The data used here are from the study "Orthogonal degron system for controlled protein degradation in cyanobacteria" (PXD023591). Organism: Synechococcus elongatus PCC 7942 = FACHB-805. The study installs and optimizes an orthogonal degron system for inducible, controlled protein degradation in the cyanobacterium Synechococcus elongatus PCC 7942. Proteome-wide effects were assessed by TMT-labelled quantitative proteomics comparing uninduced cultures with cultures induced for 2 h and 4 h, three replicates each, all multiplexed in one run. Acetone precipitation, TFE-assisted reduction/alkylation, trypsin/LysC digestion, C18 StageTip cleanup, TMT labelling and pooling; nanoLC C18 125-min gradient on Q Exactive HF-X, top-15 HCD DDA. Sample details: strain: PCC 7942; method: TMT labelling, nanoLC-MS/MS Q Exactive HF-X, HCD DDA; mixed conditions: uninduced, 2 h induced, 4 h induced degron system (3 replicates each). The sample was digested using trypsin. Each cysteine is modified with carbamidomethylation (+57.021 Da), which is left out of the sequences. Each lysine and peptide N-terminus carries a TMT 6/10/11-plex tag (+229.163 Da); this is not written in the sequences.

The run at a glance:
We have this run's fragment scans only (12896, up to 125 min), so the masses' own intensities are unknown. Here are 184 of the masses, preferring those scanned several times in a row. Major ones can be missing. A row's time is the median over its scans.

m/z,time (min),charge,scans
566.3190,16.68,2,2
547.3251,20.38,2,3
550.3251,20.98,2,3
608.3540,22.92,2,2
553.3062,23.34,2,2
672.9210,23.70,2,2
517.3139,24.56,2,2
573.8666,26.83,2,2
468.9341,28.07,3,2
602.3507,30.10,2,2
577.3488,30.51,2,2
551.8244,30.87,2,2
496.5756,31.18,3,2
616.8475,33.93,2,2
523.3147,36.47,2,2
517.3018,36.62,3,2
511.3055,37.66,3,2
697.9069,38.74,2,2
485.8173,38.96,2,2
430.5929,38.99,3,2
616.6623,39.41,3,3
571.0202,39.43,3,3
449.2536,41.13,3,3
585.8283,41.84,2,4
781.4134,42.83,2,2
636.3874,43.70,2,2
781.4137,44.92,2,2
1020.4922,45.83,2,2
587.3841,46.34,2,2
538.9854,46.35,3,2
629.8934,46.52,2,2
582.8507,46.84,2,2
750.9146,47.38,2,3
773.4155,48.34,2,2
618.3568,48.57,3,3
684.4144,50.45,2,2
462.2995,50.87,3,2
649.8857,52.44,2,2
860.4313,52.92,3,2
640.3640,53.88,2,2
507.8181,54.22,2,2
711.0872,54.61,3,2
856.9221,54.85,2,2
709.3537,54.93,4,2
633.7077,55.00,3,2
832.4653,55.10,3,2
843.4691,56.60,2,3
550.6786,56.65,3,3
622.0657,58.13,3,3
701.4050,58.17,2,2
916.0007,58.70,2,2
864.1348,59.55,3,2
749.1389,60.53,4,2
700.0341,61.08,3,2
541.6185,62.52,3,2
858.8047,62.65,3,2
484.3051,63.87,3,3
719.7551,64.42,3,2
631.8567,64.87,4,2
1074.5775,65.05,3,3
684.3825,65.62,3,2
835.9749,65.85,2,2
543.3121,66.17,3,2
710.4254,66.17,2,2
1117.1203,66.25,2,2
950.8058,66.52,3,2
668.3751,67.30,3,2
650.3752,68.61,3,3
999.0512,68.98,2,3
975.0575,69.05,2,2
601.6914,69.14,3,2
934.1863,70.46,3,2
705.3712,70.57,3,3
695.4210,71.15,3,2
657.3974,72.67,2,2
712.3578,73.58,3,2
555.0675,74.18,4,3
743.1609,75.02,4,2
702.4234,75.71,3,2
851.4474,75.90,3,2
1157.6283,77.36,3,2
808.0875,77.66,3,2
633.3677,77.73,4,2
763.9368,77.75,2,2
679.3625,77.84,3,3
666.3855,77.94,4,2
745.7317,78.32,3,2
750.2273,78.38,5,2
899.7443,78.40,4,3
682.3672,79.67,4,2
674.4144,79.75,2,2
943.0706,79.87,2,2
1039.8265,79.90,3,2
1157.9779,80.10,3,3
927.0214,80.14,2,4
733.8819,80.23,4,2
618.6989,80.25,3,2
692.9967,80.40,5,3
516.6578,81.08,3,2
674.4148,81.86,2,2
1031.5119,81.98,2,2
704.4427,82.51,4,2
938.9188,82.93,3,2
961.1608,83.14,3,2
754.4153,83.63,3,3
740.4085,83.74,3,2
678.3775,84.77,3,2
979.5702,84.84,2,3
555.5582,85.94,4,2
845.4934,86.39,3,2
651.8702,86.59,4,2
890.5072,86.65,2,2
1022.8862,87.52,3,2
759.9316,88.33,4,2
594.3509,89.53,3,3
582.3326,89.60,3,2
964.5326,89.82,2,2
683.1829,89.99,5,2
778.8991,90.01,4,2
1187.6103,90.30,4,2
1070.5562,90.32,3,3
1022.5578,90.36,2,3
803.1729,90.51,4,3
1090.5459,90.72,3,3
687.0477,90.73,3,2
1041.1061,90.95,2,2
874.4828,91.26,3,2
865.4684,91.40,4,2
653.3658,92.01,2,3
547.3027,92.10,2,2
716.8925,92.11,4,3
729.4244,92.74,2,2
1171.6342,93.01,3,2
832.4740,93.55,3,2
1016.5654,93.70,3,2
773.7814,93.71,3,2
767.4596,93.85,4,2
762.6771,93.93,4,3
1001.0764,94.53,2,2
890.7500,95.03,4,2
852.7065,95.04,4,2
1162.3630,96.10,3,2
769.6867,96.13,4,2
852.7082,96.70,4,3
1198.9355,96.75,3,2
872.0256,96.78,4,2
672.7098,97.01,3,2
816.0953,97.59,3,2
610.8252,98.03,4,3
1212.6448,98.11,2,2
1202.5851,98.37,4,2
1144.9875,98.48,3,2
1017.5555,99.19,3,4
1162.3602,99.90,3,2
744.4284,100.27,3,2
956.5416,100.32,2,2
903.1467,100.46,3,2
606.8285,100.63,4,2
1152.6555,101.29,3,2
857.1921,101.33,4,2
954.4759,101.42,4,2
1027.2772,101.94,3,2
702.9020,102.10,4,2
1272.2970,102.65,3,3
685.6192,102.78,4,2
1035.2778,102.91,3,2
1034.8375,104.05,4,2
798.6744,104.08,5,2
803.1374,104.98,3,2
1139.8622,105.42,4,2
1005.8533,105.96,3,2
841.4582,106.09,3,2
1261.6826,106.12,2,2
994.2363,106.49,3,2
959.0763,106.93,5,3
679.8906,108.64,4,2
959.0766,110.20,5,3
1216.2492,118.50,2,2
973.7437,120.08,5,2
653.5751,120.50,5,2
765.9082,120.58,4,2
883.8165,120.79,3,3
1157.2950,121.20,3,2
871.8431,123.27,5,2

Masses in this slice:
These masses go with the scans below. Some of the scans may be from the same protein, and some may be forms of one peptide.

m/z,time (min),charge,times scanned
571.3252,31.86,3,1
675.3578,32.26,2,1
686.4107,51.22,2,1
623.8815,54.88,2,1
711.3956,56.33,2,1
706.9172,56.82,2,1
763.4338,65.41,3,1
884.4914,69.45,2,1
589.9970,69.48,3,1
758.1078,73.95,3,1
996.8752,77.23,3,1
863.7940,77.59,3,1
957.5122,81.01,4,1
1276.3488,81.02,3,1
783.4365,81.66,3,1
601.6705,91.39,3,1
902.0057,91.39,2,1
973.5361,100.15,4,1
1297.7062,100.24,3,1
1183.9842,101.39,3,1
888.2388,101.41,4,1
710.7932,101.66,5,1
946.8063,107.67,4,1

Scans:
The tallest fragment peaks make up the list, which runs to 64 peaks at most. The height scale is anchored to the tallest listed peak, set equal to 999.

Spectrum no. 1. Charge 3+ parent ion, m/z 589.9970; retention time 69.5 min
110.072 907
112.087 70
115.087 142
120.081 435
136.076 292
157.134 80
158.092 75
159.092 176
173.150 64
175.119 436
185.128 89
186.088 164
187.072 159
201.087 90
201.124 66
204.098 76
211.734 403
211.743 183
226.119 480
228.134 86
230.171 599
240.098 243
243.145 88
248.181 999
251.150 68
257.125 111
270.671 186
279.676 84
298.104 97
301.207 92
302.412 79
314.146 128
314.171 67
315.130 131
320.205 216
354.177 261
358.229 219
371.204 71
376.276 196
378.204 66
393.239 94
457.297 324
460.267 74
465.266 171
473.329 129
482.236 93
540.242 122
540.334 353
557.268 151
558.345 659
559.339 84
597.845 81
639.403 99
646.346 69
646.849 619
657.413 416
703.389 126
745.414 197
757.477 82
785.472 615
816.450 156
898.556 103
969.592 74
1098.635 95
Peak annotations: 186.088 y2-H2O, 187.072 y2-NH3, 204.098 y2, 230.171 cleaved tag, 314.146 y3-H2O, 314.171 int. LAE, 315.130 y3-NH3, 354.177 int. PQQ, 358.229 b1, 457.297 b2, 482.236 int. PQQQ, 540.242 y5-NH3, 540.334 b3-H2O, 557.268 y5, 558.345 b3, 639.403 b4-H2O, 657.413 b4, 757.477 a5, 785.472 b5, 898.556 b6, 969.592 b7, 1098.635 b8
Candidate sequences:
  QVTVQLAEIPQQQG [0.99]

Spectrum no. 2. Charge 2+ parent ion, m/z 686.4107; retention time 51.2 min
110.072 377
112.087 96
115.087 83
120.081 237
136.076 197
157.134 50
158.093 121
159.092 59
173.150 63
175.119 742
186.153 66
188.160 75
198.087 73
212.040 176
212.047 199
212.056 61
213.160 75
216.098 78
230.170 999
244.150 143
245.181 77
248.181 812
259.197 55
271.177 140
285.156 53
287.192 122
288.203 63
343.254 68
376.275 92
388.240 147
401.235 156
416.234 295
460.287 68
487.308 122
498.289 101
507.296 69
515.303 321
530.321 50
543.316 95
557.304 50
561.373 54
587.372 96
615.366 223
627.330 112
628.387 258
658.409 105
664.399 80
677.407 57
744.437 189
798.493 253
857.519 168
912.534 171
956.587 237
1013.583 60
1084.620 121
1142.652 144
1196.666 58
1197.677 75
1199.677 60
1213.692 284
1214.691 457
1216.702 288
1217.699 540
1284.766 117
Peak annotations: 112.087 Imm-R-NH3, 158.093 y1-NH3, 175.119 y1, 230.170 cleaved tag, 259.197 a1, 271.177 y2-NH3, 285.156 int. GIN, 287.192 b1, 288.203 y2, 388.240 a2, 416.234 b2, 460.287 y4, 487.308 a3, 515.303 b3, 543.316 y10++, 557.304 y5-NH3, 628.387 b4, 677.407 p-H2O++, 744.437 y7, 798.493 b6, 857.519 y8, 912.534 b7, 956.587 y9, 1013.583 b8, 1084.620 b9
Candidate sequences:
  GEVIGINTAIR [0.99]

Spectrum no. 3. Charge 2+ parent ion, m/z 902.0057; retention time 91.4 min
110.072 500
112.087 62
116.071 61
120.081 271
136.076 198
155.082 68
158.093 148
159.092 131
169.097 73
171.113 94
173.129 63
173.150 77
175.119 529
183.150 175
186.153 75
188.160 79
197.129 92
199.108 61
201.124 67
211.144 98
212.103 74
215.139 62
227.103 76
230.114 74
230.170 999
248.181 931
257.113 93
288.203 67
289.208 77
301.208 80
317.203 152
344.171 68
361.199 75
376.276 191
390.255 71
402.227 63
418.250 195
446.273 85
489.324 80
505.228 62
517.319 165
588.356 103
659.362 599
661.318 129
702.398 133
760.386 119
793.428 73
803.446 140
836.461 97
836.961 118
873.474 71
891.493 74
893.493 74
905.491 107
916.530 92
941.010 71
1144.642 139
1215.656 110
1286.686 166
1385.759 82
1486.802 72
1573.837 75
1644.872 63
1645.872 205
Peak annotations: 112.087 Imm-R-NH3, 158.093 y1-NH3, 159.092 Imm-W, 175.119 y1, 230.170 cleaved tag, 289.208 a1, 317.203 b1, 344.171 y2-NH3, 361.199 y2, 390.255 a2, 418.250 b2, 489.324 a3, 517.319 b3, 588.356 b4, 659.362 y5, 702.398 b5, 803.446 b6, 893.493 p-NH3++, 916.530 b7, 1144.642 b9, 1286.686 y11, 1385.759 y12, 1486.802 y13
Candidate sequences:
  STVANTLLDALNWR [0.99]

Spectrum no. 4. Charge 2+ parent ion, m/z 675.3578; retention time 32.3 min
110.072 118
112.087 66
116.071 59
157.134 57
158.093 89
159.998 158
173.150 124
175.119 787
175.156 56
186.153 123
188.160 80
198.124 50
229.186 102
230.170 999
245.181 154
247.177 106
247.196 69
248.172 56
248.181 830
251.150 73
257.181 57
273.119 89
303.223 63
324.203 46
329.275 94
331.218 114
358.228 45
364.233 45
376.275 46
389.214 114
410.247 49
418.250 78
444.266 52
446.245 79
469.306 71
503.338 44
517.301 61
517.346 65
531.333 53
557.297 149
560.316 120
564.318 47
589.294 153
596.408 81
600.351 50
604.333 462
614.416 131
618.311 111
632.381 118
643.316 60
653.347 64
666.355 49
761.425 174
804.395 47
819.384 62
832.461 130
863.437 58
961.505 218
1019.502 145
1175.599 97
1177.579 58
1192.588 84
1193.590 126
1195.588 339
Peak annotations: 112.087 Imm-R-NH3, 158.093 y1-NH3, 175.119 y1, 230.170 cleaved tag, 273.119 y2-NH3, 303.223 a1, 331.218 b1, 389.214 y3, 418.250 b2, 503.338 a3, 531.333 b3, 589.294 y5, 632.381 b4, 666.355 p-H2O++, 761.425 b5, 819.384 y7, 832.461 b6, 961.505 b7, 1019.502 y9, 1175.599 b9
Candidate sequences:
  TSLTEAEVDR [0.99]

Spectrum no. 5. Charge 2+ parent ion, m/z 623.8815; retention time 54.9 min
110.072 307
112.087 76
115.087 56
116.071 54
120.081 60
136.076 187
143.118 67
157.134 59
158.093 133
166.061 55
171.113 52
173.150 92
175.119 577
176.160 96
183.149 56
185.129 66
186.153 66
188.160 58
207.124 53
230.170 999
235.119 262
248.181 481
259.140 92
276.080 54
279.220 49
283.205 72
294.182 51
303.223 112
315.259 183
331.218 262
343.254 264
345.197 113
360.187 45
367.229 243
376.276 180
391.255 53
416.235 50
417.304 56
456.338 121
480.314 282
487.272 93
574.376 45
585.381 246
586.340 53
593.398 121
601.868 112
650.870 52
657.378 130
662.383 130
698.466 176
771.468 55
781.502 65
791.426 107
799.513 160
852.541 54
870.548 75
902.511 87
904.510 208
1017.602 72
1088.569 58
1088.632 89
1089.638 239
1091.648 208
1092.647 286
Peak annotations: 112.087 Imm-R-NH3, 158.093 y1-NH3, 175.119 y1, 230.170 cleaved tag, 259.140 y2-NH3, 315.259 a1, 343.254 b1, 360.187 y3-NH3, 456.338 b2, 585.381 b3, 662.383 y6, 698.466 b4, 781.502 b5-H2O, 791.426 y7, 799.513 b5, 852.541 b6-H2O, 870.548 b6, 904.510 y8
Candidate sequences:
  LIELTATTR [0.99]

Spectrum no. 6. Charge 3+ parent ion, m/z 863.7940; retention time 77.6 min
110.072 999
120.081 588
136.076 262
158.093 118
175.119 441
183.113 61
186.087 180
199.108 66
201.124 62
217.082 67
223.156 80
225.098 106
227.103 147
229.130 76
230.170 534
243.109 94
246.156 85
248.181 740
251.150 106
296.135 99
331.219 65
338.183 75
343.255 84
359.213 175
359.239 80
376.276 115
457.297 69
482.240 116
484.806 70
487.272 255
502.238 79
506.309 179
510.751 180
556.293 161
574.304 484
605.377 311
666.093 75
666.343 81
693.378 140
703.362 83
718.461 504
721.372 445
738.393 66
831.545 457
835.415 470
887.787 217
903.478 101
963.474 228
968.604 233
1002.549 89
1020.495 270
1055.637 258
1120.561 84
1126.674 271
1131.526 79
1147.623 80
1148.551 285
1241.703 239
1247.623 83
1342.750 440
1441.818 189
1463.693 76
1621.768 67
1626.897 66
Peak annotations: 110.072 Imm-H, 120.081 Imm-F, 158.093 y1-NH3, 175.119 y1, 183.113 int. VT-H2O, 186.087 int. QG, 201.124 int. VT, 217.082 int. TD, 223.156 int. HL-CO, 225.098 int. SH, 229.130 y2-NH3, 230.170 cleaved tag, 243.109 int. NQ, 246.156 y2, 251.150 int. HL, 296.135 int. ASH, 331.219 a1, 338.183 int. SHL, 359.213 b1, 359.239 y3, 484.806 y8++, 487.272 b2, 506.309 y4, 556.293 b3-H2O, 574.304 b3, 605.377 y5, 693.378 a4, 703.362 b4-H2O, 718.461 y6, 721.372 b4, 831.545 y7, 835.415 b5, 963.474 b6, 968.604 y8, 1020.495 b7, 1055.637 y9, 1120.561 a8, 1126.674 y10, 1131.526 b8-NH3, 1148.551 b8, 1241.703 y11, 1247.623 b9, 1342.750 y12, 1441.818 y13, 1463.693 b11, 1621.768 b13, 1626.897 y15
Candidate sequences:
  EQSFNQGQVTDASHLIVFLAR [0.99]

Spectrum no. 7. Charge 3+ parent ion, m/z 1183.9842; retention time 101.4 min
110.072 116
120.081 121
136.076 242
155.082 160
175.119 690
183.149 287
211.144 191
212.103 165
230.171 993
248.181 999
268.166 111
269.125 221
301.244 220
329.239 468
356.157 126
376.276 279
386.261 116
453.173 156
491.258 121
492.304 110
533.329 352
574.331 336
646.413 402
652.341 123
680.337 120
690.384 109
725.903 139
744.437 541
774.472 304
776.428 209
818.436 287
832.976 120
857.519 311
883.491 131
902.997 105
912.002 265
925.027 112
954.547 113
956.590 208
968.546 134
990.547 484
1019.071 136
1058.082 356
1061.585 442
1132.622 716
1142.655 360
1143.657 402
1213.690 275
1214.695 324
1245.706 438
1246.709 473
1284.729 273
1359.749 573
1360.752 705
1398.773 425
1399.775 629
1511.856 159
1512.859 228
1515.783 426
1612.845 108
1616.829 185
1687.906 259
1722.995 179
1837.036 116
Compared with scan 2, the neutral mass is about 2178.12 Da heavier. Shared peaks include that scan's y1, y7, y8 and y9.
Peak annotations: 120.081 Imm-F, 155.082 int. PG, 175.119 y1, 183.149 int. PL-CO, 211.144 int. PL, 212.103 int. NP, 230.171 cleaved tag, 268.166 int. GPL, 269.125 int. NPG, 301.244 a1, 329.239 b1, 356.157 int. PGNS, 386.261 b2, 533.329 b3, 574.331 y5, 646.413 b4, 744.437 y7, 774.472 b5, 857.519 y8, 956.590 y9, 990.547 b7, 1061.585 b8, 1132.622 b9, 1142.655 y11, 1143.657 y11 isotope, 1213.690 y12, 1214.695 y12 isotope, 1245.706 b10, 1246.709 b10 isotope, 1284.729 y13, 1359.749 b11, 1360.752 b11 isotope, 1398.773 y14, 1399.775 y14 isotope, 1511.856 y15, 1512.859 y15 isotope
Candidate sequences:
  VGFIQTDAAINPGNSGGPLLNAAGEVIGINTAIR [0.99]

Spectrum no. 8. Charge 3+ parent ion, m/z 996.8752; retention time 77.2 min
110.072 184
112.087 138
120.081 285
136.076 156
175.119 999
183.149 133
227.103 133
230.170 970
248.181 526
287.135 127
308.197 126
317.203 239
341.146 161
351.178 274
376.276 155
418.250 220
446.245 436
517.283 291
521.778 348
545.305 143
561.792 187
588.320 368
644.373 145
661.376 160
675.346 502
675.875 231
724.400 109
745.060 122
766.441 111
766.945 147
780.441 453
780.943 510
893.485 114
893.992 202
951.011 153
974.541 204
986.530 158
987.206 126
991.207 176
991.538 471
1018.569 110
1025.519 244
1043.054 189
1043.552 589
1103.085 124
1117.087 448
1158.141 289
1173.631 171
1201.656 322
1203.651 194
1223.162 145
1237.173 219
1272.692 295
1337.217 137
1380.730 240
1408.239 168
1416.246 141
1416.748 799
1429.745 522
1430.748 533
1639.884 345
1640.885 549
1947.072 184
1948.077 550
Peak annotations: 112.087 Imm-R-NH3, 120.081 Imm-F, 175.119 y1, 230.170 cleaved tag, 287.135 y2-NH3, 308.197 int. PPL, 317.203 b1, 341.146 int. PEN, 418.250 a2, 446.245 b2, 517.283 b3, 521.778 b8++, 545.305 y5, 561.792 b9-NH3++, 588.320 b4, 644.373 y6, 675.346 b5, 780.441 b13++, 780.943 b13++ isotope, 893.485 b15++, 893.992 b15++ isotope, 991.207 p-NH3+++, 991.538 p-NH3+++ isotope, 1018.569 y9, 1025.519 b8-NH3, 1043.054 b18++, 1203.651 y11, 1429.745 y13, 1430.748 y13 isotope, 1639.884 y15, 1640.885 y15 isotope, 1947.072 y18
Candidate sequences:
  SEAASPNRPPLPLPENANFIVAAVER [0.99]

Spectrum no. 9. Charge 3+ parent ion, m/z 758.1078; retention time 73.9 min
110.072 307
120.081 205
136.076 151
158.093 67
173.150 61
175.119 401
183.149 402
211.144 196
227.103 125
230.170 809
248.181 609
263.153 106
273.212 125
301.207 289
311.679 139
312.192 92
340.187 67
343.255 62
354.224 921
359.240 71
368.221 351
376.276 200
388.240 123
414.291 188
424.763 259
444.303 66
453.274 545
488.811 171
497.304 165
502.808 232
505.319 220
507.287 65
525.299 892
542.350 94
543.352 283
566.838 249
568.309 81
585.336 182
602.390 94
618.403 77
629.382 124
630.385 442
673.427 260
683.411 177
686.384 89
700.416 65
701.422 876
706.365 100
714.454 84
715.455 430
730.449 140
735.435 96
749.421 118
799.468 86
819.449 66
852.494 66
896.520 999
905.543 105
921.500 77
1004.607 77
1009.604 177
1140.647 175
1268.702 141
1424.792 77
Peak annotations: 110.072 Imm-H, 158.093 y1-NH3, 175.119 y1, 183.149 int. PL-CO, 211.144 int. PL, 227.103 int. PE, 230.170 cleaved tag, 263.153 b3++, 273.212 a1, 301.207 b1, 311.679 b4++, 312.192 int. PLT, 340.187 int. PEI, 359.240 y3, 368.221 b5++, 388.240 b2, 424.763 b6++, 453.274 b7++, 497.304 a3, 502.808 b8++, 507.287 b3-H2O, 525.299 b3, 566.838 b9++, 568.309 y5-NH3, 585.336 y5, 686.384 y6, 735.435 b5, 799.468 y7, 896.520 y8, 905.543 b7, 1004.607 b8, 1009.604 y9, 1140.647 y10, 1268.702 y11, 1424.792 y13
Candidate sequences:
  ASHPLLGVQMLPLTPEIAR [0.99]
Another precursor seems to contribute: SEM[Oxidation]LLTMADCGVPIEK (3+, m/z 756.73): 376.276 y1, 505.319 y2, 618.403 y3, 706.365 b4, 715.455 y4, 819.449 b5

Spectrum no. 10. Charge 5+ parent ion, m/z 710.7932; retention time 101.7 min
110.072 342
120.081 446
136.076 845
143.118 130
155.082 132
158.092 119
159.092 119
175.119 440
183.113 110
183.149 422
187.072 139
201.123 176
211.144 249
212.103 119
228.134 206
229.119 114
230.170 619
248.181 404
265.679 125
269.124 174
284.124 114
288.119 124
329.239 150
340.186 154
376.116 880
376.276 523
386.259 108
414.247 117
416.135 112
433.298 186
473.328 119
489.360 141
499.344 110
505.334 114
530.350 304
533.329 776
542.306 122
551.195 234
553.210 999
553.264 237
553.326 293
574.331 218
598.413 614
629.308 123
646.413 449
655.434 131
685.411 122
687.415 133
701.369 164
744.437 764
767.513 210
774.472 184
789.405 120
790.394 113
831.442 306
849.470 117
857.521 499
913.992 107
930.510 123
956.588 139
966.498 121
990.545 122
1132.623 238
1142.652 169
The same neutral mass as scan 7, at another charge and at about the same time. The peaks in common include scan 7's b7, b9, y1, y5, y7, y8, y9 and y11.
Peak annotations: 120.081 Imm-F, 158.092 y1-NH3, 175.119 y1, 212.103 int. GGP, 230.170 cleaved tag, 269.124 int. NPG, 288.119 int. TDA, 329.239 b1, 386.259 b2, 505.334 a3, 533.329 b3, 574.331 y5, 646.413 b4, 687.415 y6, 744.437 y7, 774.472 b5, 857.521 y8, 956.588 y9, 990.545 b7, 1132.623 b9, 1142.652 y11
Candidate sequences:
  VGFIQTDAAINPGNSGGPLLNAAGEVIGINTAIR [0.90]

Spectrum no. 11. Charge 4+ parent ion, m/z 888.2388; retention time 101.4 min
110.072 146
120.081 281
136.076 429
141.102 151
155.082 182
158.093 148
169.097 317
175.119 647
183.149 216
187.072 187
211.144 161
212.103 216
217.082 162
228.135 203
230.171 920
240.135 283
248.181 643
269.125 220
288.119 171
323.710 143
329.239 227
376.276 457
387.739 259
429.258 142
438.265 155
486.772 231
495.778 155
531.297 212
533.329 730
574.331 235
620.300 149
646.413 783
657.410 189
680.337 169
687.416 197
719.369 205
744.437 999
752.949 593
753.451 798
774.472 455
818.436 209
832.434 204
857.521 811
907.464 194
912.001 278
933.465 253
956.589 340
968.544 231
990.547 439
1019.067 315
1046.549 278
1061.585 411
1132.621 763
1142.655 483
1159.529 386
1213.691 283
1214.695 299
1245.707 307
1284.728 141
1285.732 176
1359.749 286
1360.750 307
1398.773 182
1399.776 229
Same neutral mass as scan 10, in a different charge state and at about the same time. Recurring here: scan 10's b9, y1, y5, y6, y7, y8, y9 and y11.
Peak annotations: 120.081 Imm-F, 155.082 int. PG, 158.093 y1-NH3, 175.119 y1, 183.149 int. PL-CO, 187.072 int. DA, 211.144 int. PL, 212.103 int. NP, 217.082 int. TD, 228.135 int. IN, 230.171 cleaved tag, 269.125 int. NPG, 288.119 int. TDA, 329.239 b1, 533.329 b3, 574.331 y5, 646.413 b4, 687.416 y6, 744.437 y7, 774.472 b5, 857.521 y8, 956.589 y9, 990.547 b7, 1019.067 y21++, 1061.585 b8, 1132.621 b9, 1142.655 y11, 1213.691 y12, 1214.695 y12 isotope, 1245.707 b10, 1284.728 y13, 1285.732 y13 isotope, 1359.749 b11, 1360.750 b11 isotope, 1398.773 y14, 1399.776 y14 isotope
Candidate sequences:
  VGFIQTDAAINPGNSGGPLLNAAGEVIGINTAIR [0.99]

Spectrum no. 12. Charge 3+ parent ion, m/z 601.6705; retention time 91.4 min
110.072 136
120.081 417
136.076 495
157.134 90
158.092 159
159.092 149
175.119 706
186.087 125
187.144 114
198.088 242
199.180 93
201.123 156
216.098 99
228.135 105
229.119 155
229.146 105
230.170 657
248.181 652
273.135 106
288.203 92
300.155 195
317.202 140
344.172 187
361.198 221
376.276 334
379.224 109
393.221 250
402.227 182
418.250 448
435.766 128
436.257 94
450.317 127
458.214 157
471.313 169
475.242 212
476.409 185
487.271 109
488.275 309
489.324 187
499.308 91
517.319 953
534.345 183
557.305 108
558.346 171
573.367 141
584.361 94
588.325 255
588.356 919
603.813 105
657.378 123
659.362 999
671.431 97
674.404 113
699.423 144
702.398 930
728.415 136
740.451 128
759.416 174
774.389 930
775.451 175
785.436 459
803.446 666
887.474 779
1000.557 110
Same neutral mass as scan 3, at another charge and at about the same time. Recurring here: scan 3's b2, b3, b4, b5, b6, y1, y2 and y5.
Peak annotations: 158.092 y1-NH3, 159.092 Imm-W, 175.119 y1, 186.087 int. AN, 198.088 int. NT-H2O, 201.123 int. TV, 216.098 int. NT, 228.135 int. LN, 229.119 int. LD, 230.170 cleaved tag, 300.155 int. LDA, 317.202 b1, 344.172 y2-NH3, 361.198 y2, 418.250 b2, 458.214 y3-NH3, 475.242 y3, 489.324 a3, 499.308 b3-H2O, 517.319 b3, 588.325 y4, 588.356 b4, 659.362 y5, 674.404 a5, 702.398 b5, 774.389 y6, 775.451 a6, 785.436 b6-H2O, 803.446 b6, 887.474 y7, 1000.557 y8
Candidate sequences:
  STVANTLLDALNWR [0.99]

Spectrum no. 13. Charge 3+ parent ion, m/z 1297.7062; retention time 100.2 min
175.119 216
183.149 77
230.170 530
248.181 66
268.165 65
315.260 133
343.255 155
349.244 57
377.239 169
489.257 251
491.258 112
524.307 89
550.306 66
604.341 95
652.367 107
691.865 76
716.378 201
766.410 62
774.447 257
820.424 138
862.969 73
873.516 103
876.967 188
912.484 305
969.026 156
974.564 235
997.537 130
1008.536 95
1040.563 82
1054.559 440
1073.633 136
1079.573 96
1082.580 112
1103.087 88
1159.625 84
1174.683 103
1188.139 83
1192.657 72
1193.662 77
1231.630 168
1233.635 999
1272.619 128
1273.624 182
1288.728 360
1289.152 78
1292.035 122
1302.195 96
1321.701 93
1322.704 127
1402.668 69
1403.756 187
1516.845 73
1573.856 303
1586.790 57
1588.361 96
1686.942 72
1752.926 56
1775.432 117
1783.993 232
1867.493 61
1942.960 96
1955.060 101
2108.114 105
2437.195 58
Peak annotations: 175.119 y1, 230.170 cleaved tag, 268.165 int. PLG, 315.260 a1, 343.255 b1, 491.258 y5, 550.306 b8++, 604.341 y6, 691.865 b11++, 716.378 b5, 774.447 y8, 820.424 b13++, 873.516 y9, 876.967 b14++, 912.484 b15++, 969.026 b16++, 974.564 y10, 997.537 b17++, 1054.559 b18++, 1073.633 y11, 1082.580 b8-NH3, 1103.087 b19++, 1159.625 b20++, 1174.683 y12, 1188.139 b21++, 1288.728 y13, 1292.035 p-NH3+++, 1302.195 b23++, 1403.756 y14, 1516.845 y15, 1573.856 y16, 1588.361 y31++, 1686.942 y17, 1752.926 b14, 1783.993 y18, 1955.060 y20, 2108.114 b18
Candidate sequences:
  IGNSDNLRPGEWAIAIGNPLGLDNTVTVGIISATGR [0.99]

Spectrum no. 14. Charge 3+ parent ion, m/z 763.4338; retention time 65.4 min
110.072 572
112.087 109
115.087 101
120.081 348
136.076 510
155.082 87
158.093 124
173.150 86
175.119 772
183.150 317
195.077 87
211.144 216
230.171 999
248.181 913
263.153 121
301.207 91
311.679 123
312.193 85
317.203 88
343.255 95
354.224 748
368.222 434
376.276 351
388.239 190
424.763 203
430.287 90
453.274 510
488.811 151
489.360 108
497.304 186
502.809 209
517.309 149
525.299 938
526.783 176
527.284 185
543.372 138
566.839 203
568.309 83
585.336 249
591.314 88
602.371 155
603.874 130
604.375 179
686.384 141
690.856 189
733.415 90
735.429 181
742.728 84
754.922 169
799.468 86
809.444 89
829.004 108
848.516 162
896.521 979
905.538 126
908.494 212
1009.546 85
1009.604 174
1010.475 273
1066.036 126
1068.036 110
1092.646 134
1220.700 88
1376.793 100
Against scan 9, the neutral mass is about 15.98 Da heavier. Recurring here: that scan's b8++, b9++, y1, y5, y6, y7, y8 and y9.
Peak annotations: 110.072 Imm-H, 112.087 Imm-R-NH3, 158.093 y1-NH3, 175.119 y1, 183.150 int. PL-CO, 211.144 int. PL, 230.171 cleaved tag, 263.153 b3++, 301.207 b1, 311.679 b4++, 312.193 int. PLT, 368.222 b5++, 388.239 b2, 424.763 b6++, 453.274 b7++, 497.304 a3, 502.809 b8++, 525.299 b3, 566.839 b9++, 568.309 y5-NH3, 585.336 y5, 686.384 y6, 735.429 b5, 799.468 y7, 848.516 b6, 896.521 y8, 905.538 b7, 1009.604 y9, 1092.646 y10-CH4SO, 1220.700 y11-CH4SO, 1376.793 y13-CH4SO
Candidate sequences:
  ASHPLLGVQM[Oxidation]LPLTPEIAR [0.99]

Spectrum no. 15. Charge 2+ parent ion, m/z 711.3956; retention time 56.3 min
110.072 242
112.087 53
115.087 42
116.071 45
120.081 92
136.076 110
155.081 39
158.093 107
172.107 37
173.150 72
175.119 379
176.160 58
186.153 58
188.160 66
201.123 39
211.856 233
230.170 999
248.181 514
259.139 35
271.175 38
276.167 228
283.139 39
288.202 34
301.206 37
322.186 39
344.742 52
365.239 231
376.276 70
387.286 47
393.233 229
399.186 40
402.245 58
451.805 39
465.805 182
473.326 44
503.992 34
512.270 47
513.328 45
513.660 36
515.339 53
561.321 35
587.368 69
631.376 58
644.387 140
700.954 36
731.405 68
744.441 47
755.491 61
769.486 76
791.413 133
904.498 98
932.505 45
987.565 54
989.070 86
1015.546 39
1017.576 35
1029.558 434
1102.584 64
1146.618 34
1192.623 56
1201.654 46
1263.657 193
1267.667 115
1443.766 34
Peak annotations: 112.087 Imm-R-NH3, 136.076 Imm-Y, 158.093 y1-NH3, 175.119 y1, 230.170 cleaved tag, 259.139 y2-NH3, 276.167 y2, 365.239 a1, 393.233 b1, 399.186 int. PATE, 512.270 int. PATEL, 561.321 b3, 631.376 y5, 791.413 b5, 904.498 b6, 932.505 y8, 1017.576 b7, 1029.558 y9, 1146.618 b8
Candidate sequences:
  YPATELLETR [0.99]

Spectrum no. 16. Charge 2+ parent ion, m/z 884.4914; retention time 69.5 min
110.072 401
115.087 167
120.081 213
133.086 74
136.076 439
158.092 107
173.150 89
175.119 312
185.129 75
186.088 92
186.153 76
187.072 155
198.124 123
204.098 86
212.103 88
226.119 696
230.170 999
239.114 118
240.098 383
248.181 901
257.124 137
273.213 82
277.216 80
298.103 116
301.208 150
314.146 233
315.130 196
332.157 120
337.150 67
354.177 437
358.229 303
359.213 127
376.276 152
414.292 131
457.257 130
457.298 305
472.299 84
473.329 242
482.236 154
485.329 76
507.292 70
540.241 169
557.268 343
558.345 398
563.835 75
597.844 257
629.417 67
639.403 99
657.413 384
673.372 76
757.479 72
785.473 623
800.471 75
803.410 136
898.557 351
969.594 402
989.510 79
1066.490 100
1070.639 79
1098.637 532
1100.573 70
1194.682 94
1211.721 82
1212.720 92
Same neutral mass as scan 1, in a different charge state and at about the same time. Shared peaks include that scan's b3, b4, b5, b6, b7, b8, y2 and y5.
Peak annotations: 186.088 y2-H2O, 187.072 y2-NH3, 204.098 y2, 230.170 cleaved tag, 314.146 y3-H2O, 315.130 y3-NH3, 332.157 y3, 354.177 int. PQQ, 358.229 b1, 457.298 b2, 482.236 int. PQQQ, 540.241 y5-NH3, 557.268 y5, 558.345 b3, 629.417 a4, 639.403 b4-H2O, 657.413 b4, 757.479 a5, 785.473 b5, 898.557 b6, 969.594 b7, 1070.639 a8, 1098.637 b8, 1211.721 b9, 1212.720 b9 isotope
Candidate sequences:
  QVTVQLAEIPQQQG [0.99]

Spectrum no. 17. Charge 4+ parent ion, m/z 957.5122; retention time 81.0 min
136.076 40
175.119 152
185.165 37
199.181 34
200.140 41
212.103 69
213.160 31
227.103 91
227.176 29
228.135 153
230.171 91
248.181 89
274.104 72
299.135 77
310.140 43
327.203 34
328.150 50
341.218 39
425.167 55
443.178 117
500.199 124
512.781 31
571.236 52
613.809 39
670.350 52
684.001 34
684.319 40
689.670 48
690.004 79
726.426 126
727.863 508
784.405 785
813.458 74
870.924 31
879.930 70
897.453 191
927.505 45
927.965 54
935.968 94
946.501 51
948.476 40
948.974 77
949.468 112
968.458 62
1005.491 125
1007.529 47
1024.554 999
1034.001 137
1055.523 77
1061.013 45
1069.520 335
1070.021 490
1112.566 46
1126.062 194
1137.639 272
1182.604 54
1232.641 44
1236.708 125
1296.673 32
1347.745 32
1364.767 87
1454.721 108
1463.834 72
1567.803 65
Peak annotations: 175.119 y1, 185.165 int. IV-CO, 199.181 int. LI-CO, 200.140 int. VQ-CO, 212.103 int. NP, 213.160 int. IV, 227.103 int. PE, 227.176 int. LI, 228.135 int. VQ, 230.171 cleaved tag, 274.104 int. TDG, 299.135 int. PNS, 310.140 int. PET-H2O, 327.203 int. VQV, 328.150 int. PET, 341.218 int. IVQ, 443.178 int. PETD, 500.199 int. PETDG, 512.781 y11++, 571.236 int. PETDGA, 613.809 b9++, 670.350 b10++, 726.426 y8, 727.863 b11++, 784.405 b12++, 813.458 y9, 897.453 b14++, 927.505 y10, 1005.491 b16++, 1007.529 y11-NH3, 1024.554 y11, 1034.001 b17++, 1061.013 b18-NH3++, 1069.520 b18++, 1070.021 b18++ isotope, 1126.062 b19++, 1137.639 y12, 1182.604 b20++, 1236.708 y13, 1347.745 y14-NH3, 1364.767 y14, 1454.721 b11, 1463.834 y15, 1567.803 b12
Candidate sequences:
  ENNRNPNASIDLPETDGALIVQVLPNSPAAAAGIR [0.99]

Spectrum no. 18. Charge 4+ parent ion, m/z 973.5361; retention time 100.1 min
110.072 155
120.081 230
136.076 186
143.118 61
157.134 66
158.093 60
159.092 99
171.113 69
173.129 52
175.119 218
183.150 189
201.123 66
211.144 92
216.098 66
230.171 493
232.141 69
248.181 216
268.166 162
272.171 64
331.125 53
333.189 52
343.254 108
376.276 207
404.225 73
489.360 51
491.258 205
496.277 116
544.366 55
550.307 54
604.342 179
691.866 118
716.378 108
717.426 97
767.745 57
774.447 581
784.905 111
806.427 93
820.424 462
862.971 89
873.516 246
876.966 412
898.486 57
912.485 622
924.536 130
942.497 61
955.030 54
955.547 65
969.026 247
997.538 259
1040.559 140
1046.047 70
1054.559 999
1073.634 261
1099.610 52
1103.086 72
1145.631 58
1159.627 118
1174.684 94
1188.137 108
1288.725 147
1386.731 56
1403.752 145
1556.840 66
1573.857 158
Same neutral mass as scan 13, in a different charge state and at about the same time. The peaks in common include that scan's y6, y8, y9, y11, y12, y13, y14 and y16.
Peak annotations: 143.118 int. IG-CO, 158.093 y1-NH3, 159.092 Imm-W, 171.113 int. IG, 173.129 int. TV-CO, 175.119 y1, 183.150 int. PL-CO, 201.123 int. TV, 211.144 int. PL, 216.098 int. NT, 230.171 cleaved tag, 232.141 y2, 268.166 int. PLG, 331.125 int. DNT, 333.189 y3, 343.254 b1, 404.225 y4, 491.258 y5, 496.277 int. PLGLD, 550.307 b8++, 604.342 y6, 691.866 b11++, 716.378 b5, 717.426 y7, 774.447 y8, 784.905 b12++, 820.424 b13++, 873.516 y9, 876.966 b14++, 912.485 b15++, 969.026 b16++, 997.538 b17++, 1046.047 b18-NH3++, 1054.559 b18++, 1073.634 y11, 1099.610 b8, 1103.086 b19++, 1159.627 b20++, 1174.684 y12, 1188.137 b21++, 1288.725 y13, 1386.731 y14-NH3, 1403.752 y14, 1556.840 y16-NH3, 1573.857 y16
Candidate sequences:
  IGNSDNLRPGEWAIAIGNPLGLDNTVTVGIISATGR [0.99]

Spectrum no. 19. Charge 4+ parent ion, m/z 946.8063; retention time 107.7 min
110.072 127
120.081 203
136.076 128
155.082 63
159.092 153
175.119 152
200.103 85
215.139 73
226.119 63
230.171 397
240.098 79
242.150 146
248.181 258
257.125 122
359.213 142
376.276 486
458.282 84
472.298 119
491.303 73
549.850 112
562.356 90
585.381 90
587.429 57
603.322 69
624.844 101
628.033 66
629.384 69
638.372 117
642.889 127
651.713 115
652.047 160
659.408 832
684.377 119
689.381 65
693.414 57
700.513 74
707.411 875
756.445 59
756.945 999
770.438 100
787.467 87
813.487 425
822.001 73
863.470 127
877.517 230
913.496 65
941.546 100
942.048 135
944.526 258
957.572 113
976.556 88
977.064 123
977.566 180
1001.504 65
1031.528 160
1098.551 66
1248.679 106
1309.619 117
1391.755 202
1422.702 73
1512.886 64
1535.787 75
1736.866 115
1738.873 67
Peak annotations: 136.076 Imm-Y, 159.092 Imm-W, 200.103 int. QA, 215.139 int. LT, 226.119 int. QP, 230.171 cleaved tag, 242.150 int. LQ, 257.125 int. QQ, 376.276 y1, 549.850 b6++, 562.356 y2, 587.429 b1, 642.889 b7++, 659.408 y3, 700.513 b2, 707.411 b8++, 756.945 b9++, 770.438 y4-NH3, 787.467 y4, 813.487 b10++, 877.517 b11++, 941.546 b12++, 942.048 b12++ isotope, 957.572 y6, 977.064 b13++, 977.566 b13++ isotope, 1391.755 y10, 1512.886 b9
Candidate sequences:
  KIPAETWEVLQQALILTPSSYGLQPWK [0.90]

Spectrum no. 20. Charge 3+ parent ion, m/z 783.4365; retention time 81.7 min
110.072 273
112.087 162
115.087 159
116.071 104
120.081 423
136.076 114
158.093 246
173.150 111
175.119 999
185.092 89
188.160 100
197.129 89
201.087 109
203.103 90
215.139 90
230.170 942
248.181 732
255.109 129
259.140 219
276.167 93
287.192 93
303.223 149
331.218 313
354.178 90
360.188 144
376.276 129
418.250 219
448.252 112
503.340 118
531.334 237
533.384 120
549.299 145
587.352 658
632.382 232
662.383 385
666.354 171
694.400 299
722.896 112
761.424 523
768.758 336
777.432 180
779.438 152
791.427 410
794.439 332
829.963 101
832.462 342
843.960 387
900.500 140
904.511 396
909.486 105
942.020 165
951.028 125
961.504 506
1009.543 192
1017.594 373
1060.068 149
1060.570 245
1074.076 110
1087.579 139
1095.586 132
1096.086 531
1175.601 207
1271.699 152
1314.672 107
Compared with scan 4, this peptide measures about 998.59 Da heavier. Recurring here: scan 4's b2, b3, b4, b5, b6, b7, b9 and y1.
Peak annotations: 112.087 Imm-R-NH3, 158.093 y1-NH3, 175.119 y1, 185.092 int. TT-H2O, 197.129 int. LT-H2O, 201.087 int. EA, 203.103 int. TT, 215.139 int. LT, 230.170 cleaved tag, 259.140 y2-NH3, 276.167 y2, 303.223 a1, 331.218 b1, 360.188 y3-NH3, 418.250 b2, 448.252 y4, 503.340 a3, 531.334 b3, 549.299 y5, 587.352 y10++, 632.382 b4, 662.383 y6, 666.354 b10++, 694.400 y12++, 722.896 b11++, 761.424 b5, 777.432 p-H2O+++, 779.438 b12++, 791.427 y7, 794.439 y14++, 832.462 b6, 843.960 b13++, 900.500 b14++, 904.511 y8, 909.486 y16++, 942.020 b15-H2O++, 951.028 b15++, 961.504 b7, 1009.543 y18++, 1017.594 y9, 1060.570 b8, 1175.601 b9, 1271.699 y11-NH3, 1314.672 b10-NH3
Candidate sequences:
  TSLTEAEVDRLIELTATTR [0.99]

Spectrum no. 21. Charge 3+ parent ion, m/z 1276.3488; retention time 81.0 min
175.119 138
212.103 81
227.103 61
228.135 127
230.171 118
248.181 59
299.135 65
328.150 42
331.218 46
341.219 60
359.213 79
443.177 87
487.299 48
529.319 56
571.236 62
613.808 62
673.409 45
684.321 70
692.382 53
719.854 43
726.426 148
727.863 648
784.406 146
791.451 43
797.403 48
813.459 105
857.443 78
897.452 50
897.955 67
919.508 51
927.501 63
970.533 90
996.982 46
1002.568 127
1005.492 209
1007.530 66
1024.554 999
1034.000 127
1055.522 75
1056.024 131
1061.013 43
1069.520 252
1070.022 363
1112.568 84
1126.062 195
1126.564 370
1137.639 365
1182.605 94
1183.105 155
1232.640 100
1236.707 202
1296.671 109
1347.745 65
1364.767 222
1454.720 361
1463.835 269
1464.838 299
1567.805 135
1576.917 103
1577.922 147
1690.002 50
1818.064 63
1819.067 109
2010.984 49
Same neutral mass as scan 17, at another charge and at about the same time. Shared peaks include that scan's y8, y9, y10, y11, y12, y13, y14 and y15.
Peak annotations: 175.119 y1, 212.103 int. NP, 227.103 int. PE, 228.135 int. VQ, 230.171 cleaved tag, 299.135 int. PNS, 328.150 int. PET, 331.218 a1, 341.219 int. IVQ, 359.213 b1, 443.177 int. PETD, 487.299 y5, 571.236 int. PETDGA, 613.808 b9++, 726.426 y8, 727.863 b11++, 784.406 b12++, 813.459 y9, 857.443 b5, 897.452 b14++, 897.955 b14++ isotope, 927.501 y10, 996.982 b16-NH3++, 1005.492 b16++, 1007.530 y11-NH3, 1024.554 y11, 1034.000 b17++, 1061.013 b18-NH3++, 1069.520 b18++, 1070.022 b18++ isotope, 1126.062 b19++, 1126.564 b19++ isotope, 1137.639 y12, 1182.605 b20++, 1183.105 b20++ isotope, 1236.707 y13, 1347.745 y14-NH3, 1364.767 y14, 1454.720 b11, 1463.835 y15, 1464.838 y15 isotope, 1567.805 b12, 1576.917 y16, 1577.922 y16 isotope, 1690.002 y17, 1818.064 y19, 1819.067 y19 isotope
Candidate sequences:
  ENNRNPNASIDLPETDGALIVQVLPNSPAAAAGIR [0.99]

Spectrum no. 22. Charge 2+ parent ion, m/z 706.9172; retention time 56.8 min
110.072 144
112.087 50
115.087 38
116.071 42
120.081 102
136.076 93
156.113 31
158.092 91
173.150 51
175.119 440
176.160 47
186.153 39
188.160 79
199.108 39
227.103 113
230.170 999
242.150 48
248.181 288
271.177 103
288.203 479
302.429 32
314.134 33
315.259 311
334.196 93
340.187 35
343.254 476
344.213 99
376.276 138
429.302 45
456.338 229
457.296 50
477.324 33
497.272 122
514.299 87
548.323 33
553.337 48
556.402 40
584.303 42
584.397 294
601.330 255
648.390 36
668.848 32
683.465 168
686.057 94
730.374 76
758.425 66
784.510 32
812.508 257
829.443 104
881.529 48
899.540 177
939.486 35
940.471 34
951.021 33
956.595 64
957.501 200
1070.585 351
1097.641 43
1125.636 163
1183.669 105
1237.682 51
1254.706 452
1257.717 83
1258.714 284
Peak annotations: 112.087 Imm-R-NH3, 158.092 y1-NH3, 175.119 y1, 199.108 int. PE-CO, 227.103 int. PE, 230.170 cleaved tag, 242.150 int. IQ, 271.177 y2-NH3, 288.203 y2, 314.134 int. ESP, 315.259 a1, 340.187 int. PEL, 343.254 b1, 456.338 b2, 497.272 y4-NH3, 514.299 y4, 556.402 a3, 584.303 y5-NH3, 584.397 b3, 601.330 y5, 683.465 b4, 730.374 y6, 784.510 a5, 812.508 b5, 829.443 y7, 881.529 b6-H2O, 899.540 b6, 939.486 y8-H2O, 940.471 y8-NH3, 957.501 y8, 1070.585 y9, 1097.641 a8, 1125.636 b8
Candidate sequences:
  IIQVESPELR [0.99]

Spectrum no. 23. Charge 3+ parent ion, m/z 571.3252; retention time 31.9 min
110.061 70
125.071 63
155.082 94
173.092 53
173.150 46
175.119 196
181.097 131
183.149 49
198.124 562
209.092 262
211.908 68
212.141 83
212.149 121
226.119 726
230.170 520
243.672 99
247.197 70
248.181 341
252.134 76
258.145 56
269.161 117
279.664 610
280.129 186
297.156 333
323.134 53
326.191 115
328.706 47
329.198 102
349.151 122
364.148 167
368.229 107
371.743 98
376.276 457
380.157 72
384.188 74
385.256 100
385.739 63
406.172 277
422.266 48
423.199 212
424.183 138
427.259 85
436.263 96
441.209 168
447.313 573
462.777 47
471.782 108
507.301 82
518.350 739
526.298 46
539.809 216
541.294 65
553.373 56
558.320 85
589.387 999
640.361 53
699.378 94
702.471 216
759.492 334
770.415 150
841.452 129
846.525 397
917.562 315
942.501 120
Peak annotations: 175.119 y1, 230.170 cleaved tag, 279.664 b3++, 329.198 b4++, 368.229 y3-NH3, 385.256 y3, 385.739 b5++, 427.259 b6-H2O++, 436.263 b6++, 462.777 b7-H2O++, 471.782 b7++, 507.301 b8++, 541.294 b3-NH3, 558.320 b3, 640.361 b4-NH3, 699.378 y6, 770.415 y7, 841.452 y8, 942.501 y9
Candidate sequences:
  RGDVITAAEGQPIR [0.99]

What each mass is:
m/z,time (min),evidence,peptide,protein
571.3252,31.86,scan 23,RGDVITAAEGQPIR,PDZ/DHR/GLGF (Q31P88)
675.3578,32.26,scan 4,TSLTEAEVDR,Nitroreductase (Q31MN0)
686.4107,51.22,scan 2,GEVIGINTAIR,PDZ/DHR/GLGF (Q31P88)
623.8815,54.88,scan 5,LIELTATTR,Nitroreductase (Q31MN0)
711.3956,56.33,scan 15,YPATELLETR,Nitroreductase (Q31MN0)
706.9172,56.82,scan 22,IIQVESPELR,Nitroreductase (Q31MN0)
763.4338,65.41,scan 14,ASHPLLGVQM[Oxidation]LPLTPEIAR,PDZ/DHR/GLGF (Q31P88)
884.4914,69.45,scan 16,QVTVQLAEIPQQQG,PDZ/DHR/GLGF (Q31P88)
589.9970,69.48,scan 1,QVTVQLAEIPQQQG,PDZ/DHR/GLGF (Q31P88)
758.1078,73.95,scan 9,ASHPLLGVQMLPLTPEIAR,PDZ/DHR/GLGF (Q31P88)
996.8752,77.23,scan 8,SEAASPNRPPLPLPENANFIVAAVER,PDZ/DHR/GLGF (Q31P88)
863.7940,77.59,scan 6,EQSFNQGQVTDASHLIVFLAR,Nitroreductase (Q31MN0)
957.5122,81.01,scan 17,ENNRNPNASIDLPETDGALIVQVLPNSPAAAAGIR,PDZ/DHR/GLGF (Q31P88)
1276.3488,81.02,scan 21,ENNRNPNASIDLPETDGALIVQVLPNSPAAAAGIR,PDZ/DHR/GLGF (Q31P88)
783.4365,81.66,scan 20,TSLTEAEVDRLIELTATTR,Nitroreductase (Q31MN0)
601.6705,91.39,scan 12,STVANTLLDALNWR,Nitroreductase (Q31MN0)
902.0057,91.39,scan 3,STVANTLLDALNWR,Nitroreductase (Q31MN0)
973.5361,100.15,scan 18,IGNSDNLRPGEWAIAIGNPLGLDNTVTVGIISATGR,PDZ/DHR/GLGF (Q31P88)
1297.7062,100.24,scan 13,IGNSDNLRPGEWAIAIGNPLGLDNTVTVGIISATGR,PDZ/DHR/GLGF (Q31P88)
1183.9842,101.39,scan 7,VGFIQTDAAINPGNSGGPLLNAAGEVIGINTAIR,PDZ/DHR/GLGF (Q31P88)
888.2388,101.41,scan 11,VGFIQTDAAINPGNSGGPLLNAAGEVIGINTAIR,PDZ/DHR/GLGF (Q31P88)
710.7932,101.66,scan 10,VGFIQTDAAINPGNSGGPLLNAAGEVIGINTAIR,PDZ/DHR/GLGF (Q31P88)
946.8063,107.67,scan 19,KIPAETWEVLQQALILTPSSYGLQPWK,Nitroreductase (Q31MN0)

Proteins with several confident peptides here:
- Scans 1, 2, 7, 8, 9, 10, 11, 13, 14, 16, 17, 18, 21 and 23: 8 peptides of PDZ/DHR/GLGF (Synpcc7942_1101, Q31P88). These scans cover residues 41-66, 167-202, 214-247, 275-342 and 372-385 of its 385 residues.
- Scans 3, 4, 5, 6, 12, 15, 19, 20 and 22: 8 peptides of Nitroreductase (Synpcc7942_1659, Q31MN0). These scans cover residues 2-15, 26-62, 67-106 and 206-215 of its 215 residues.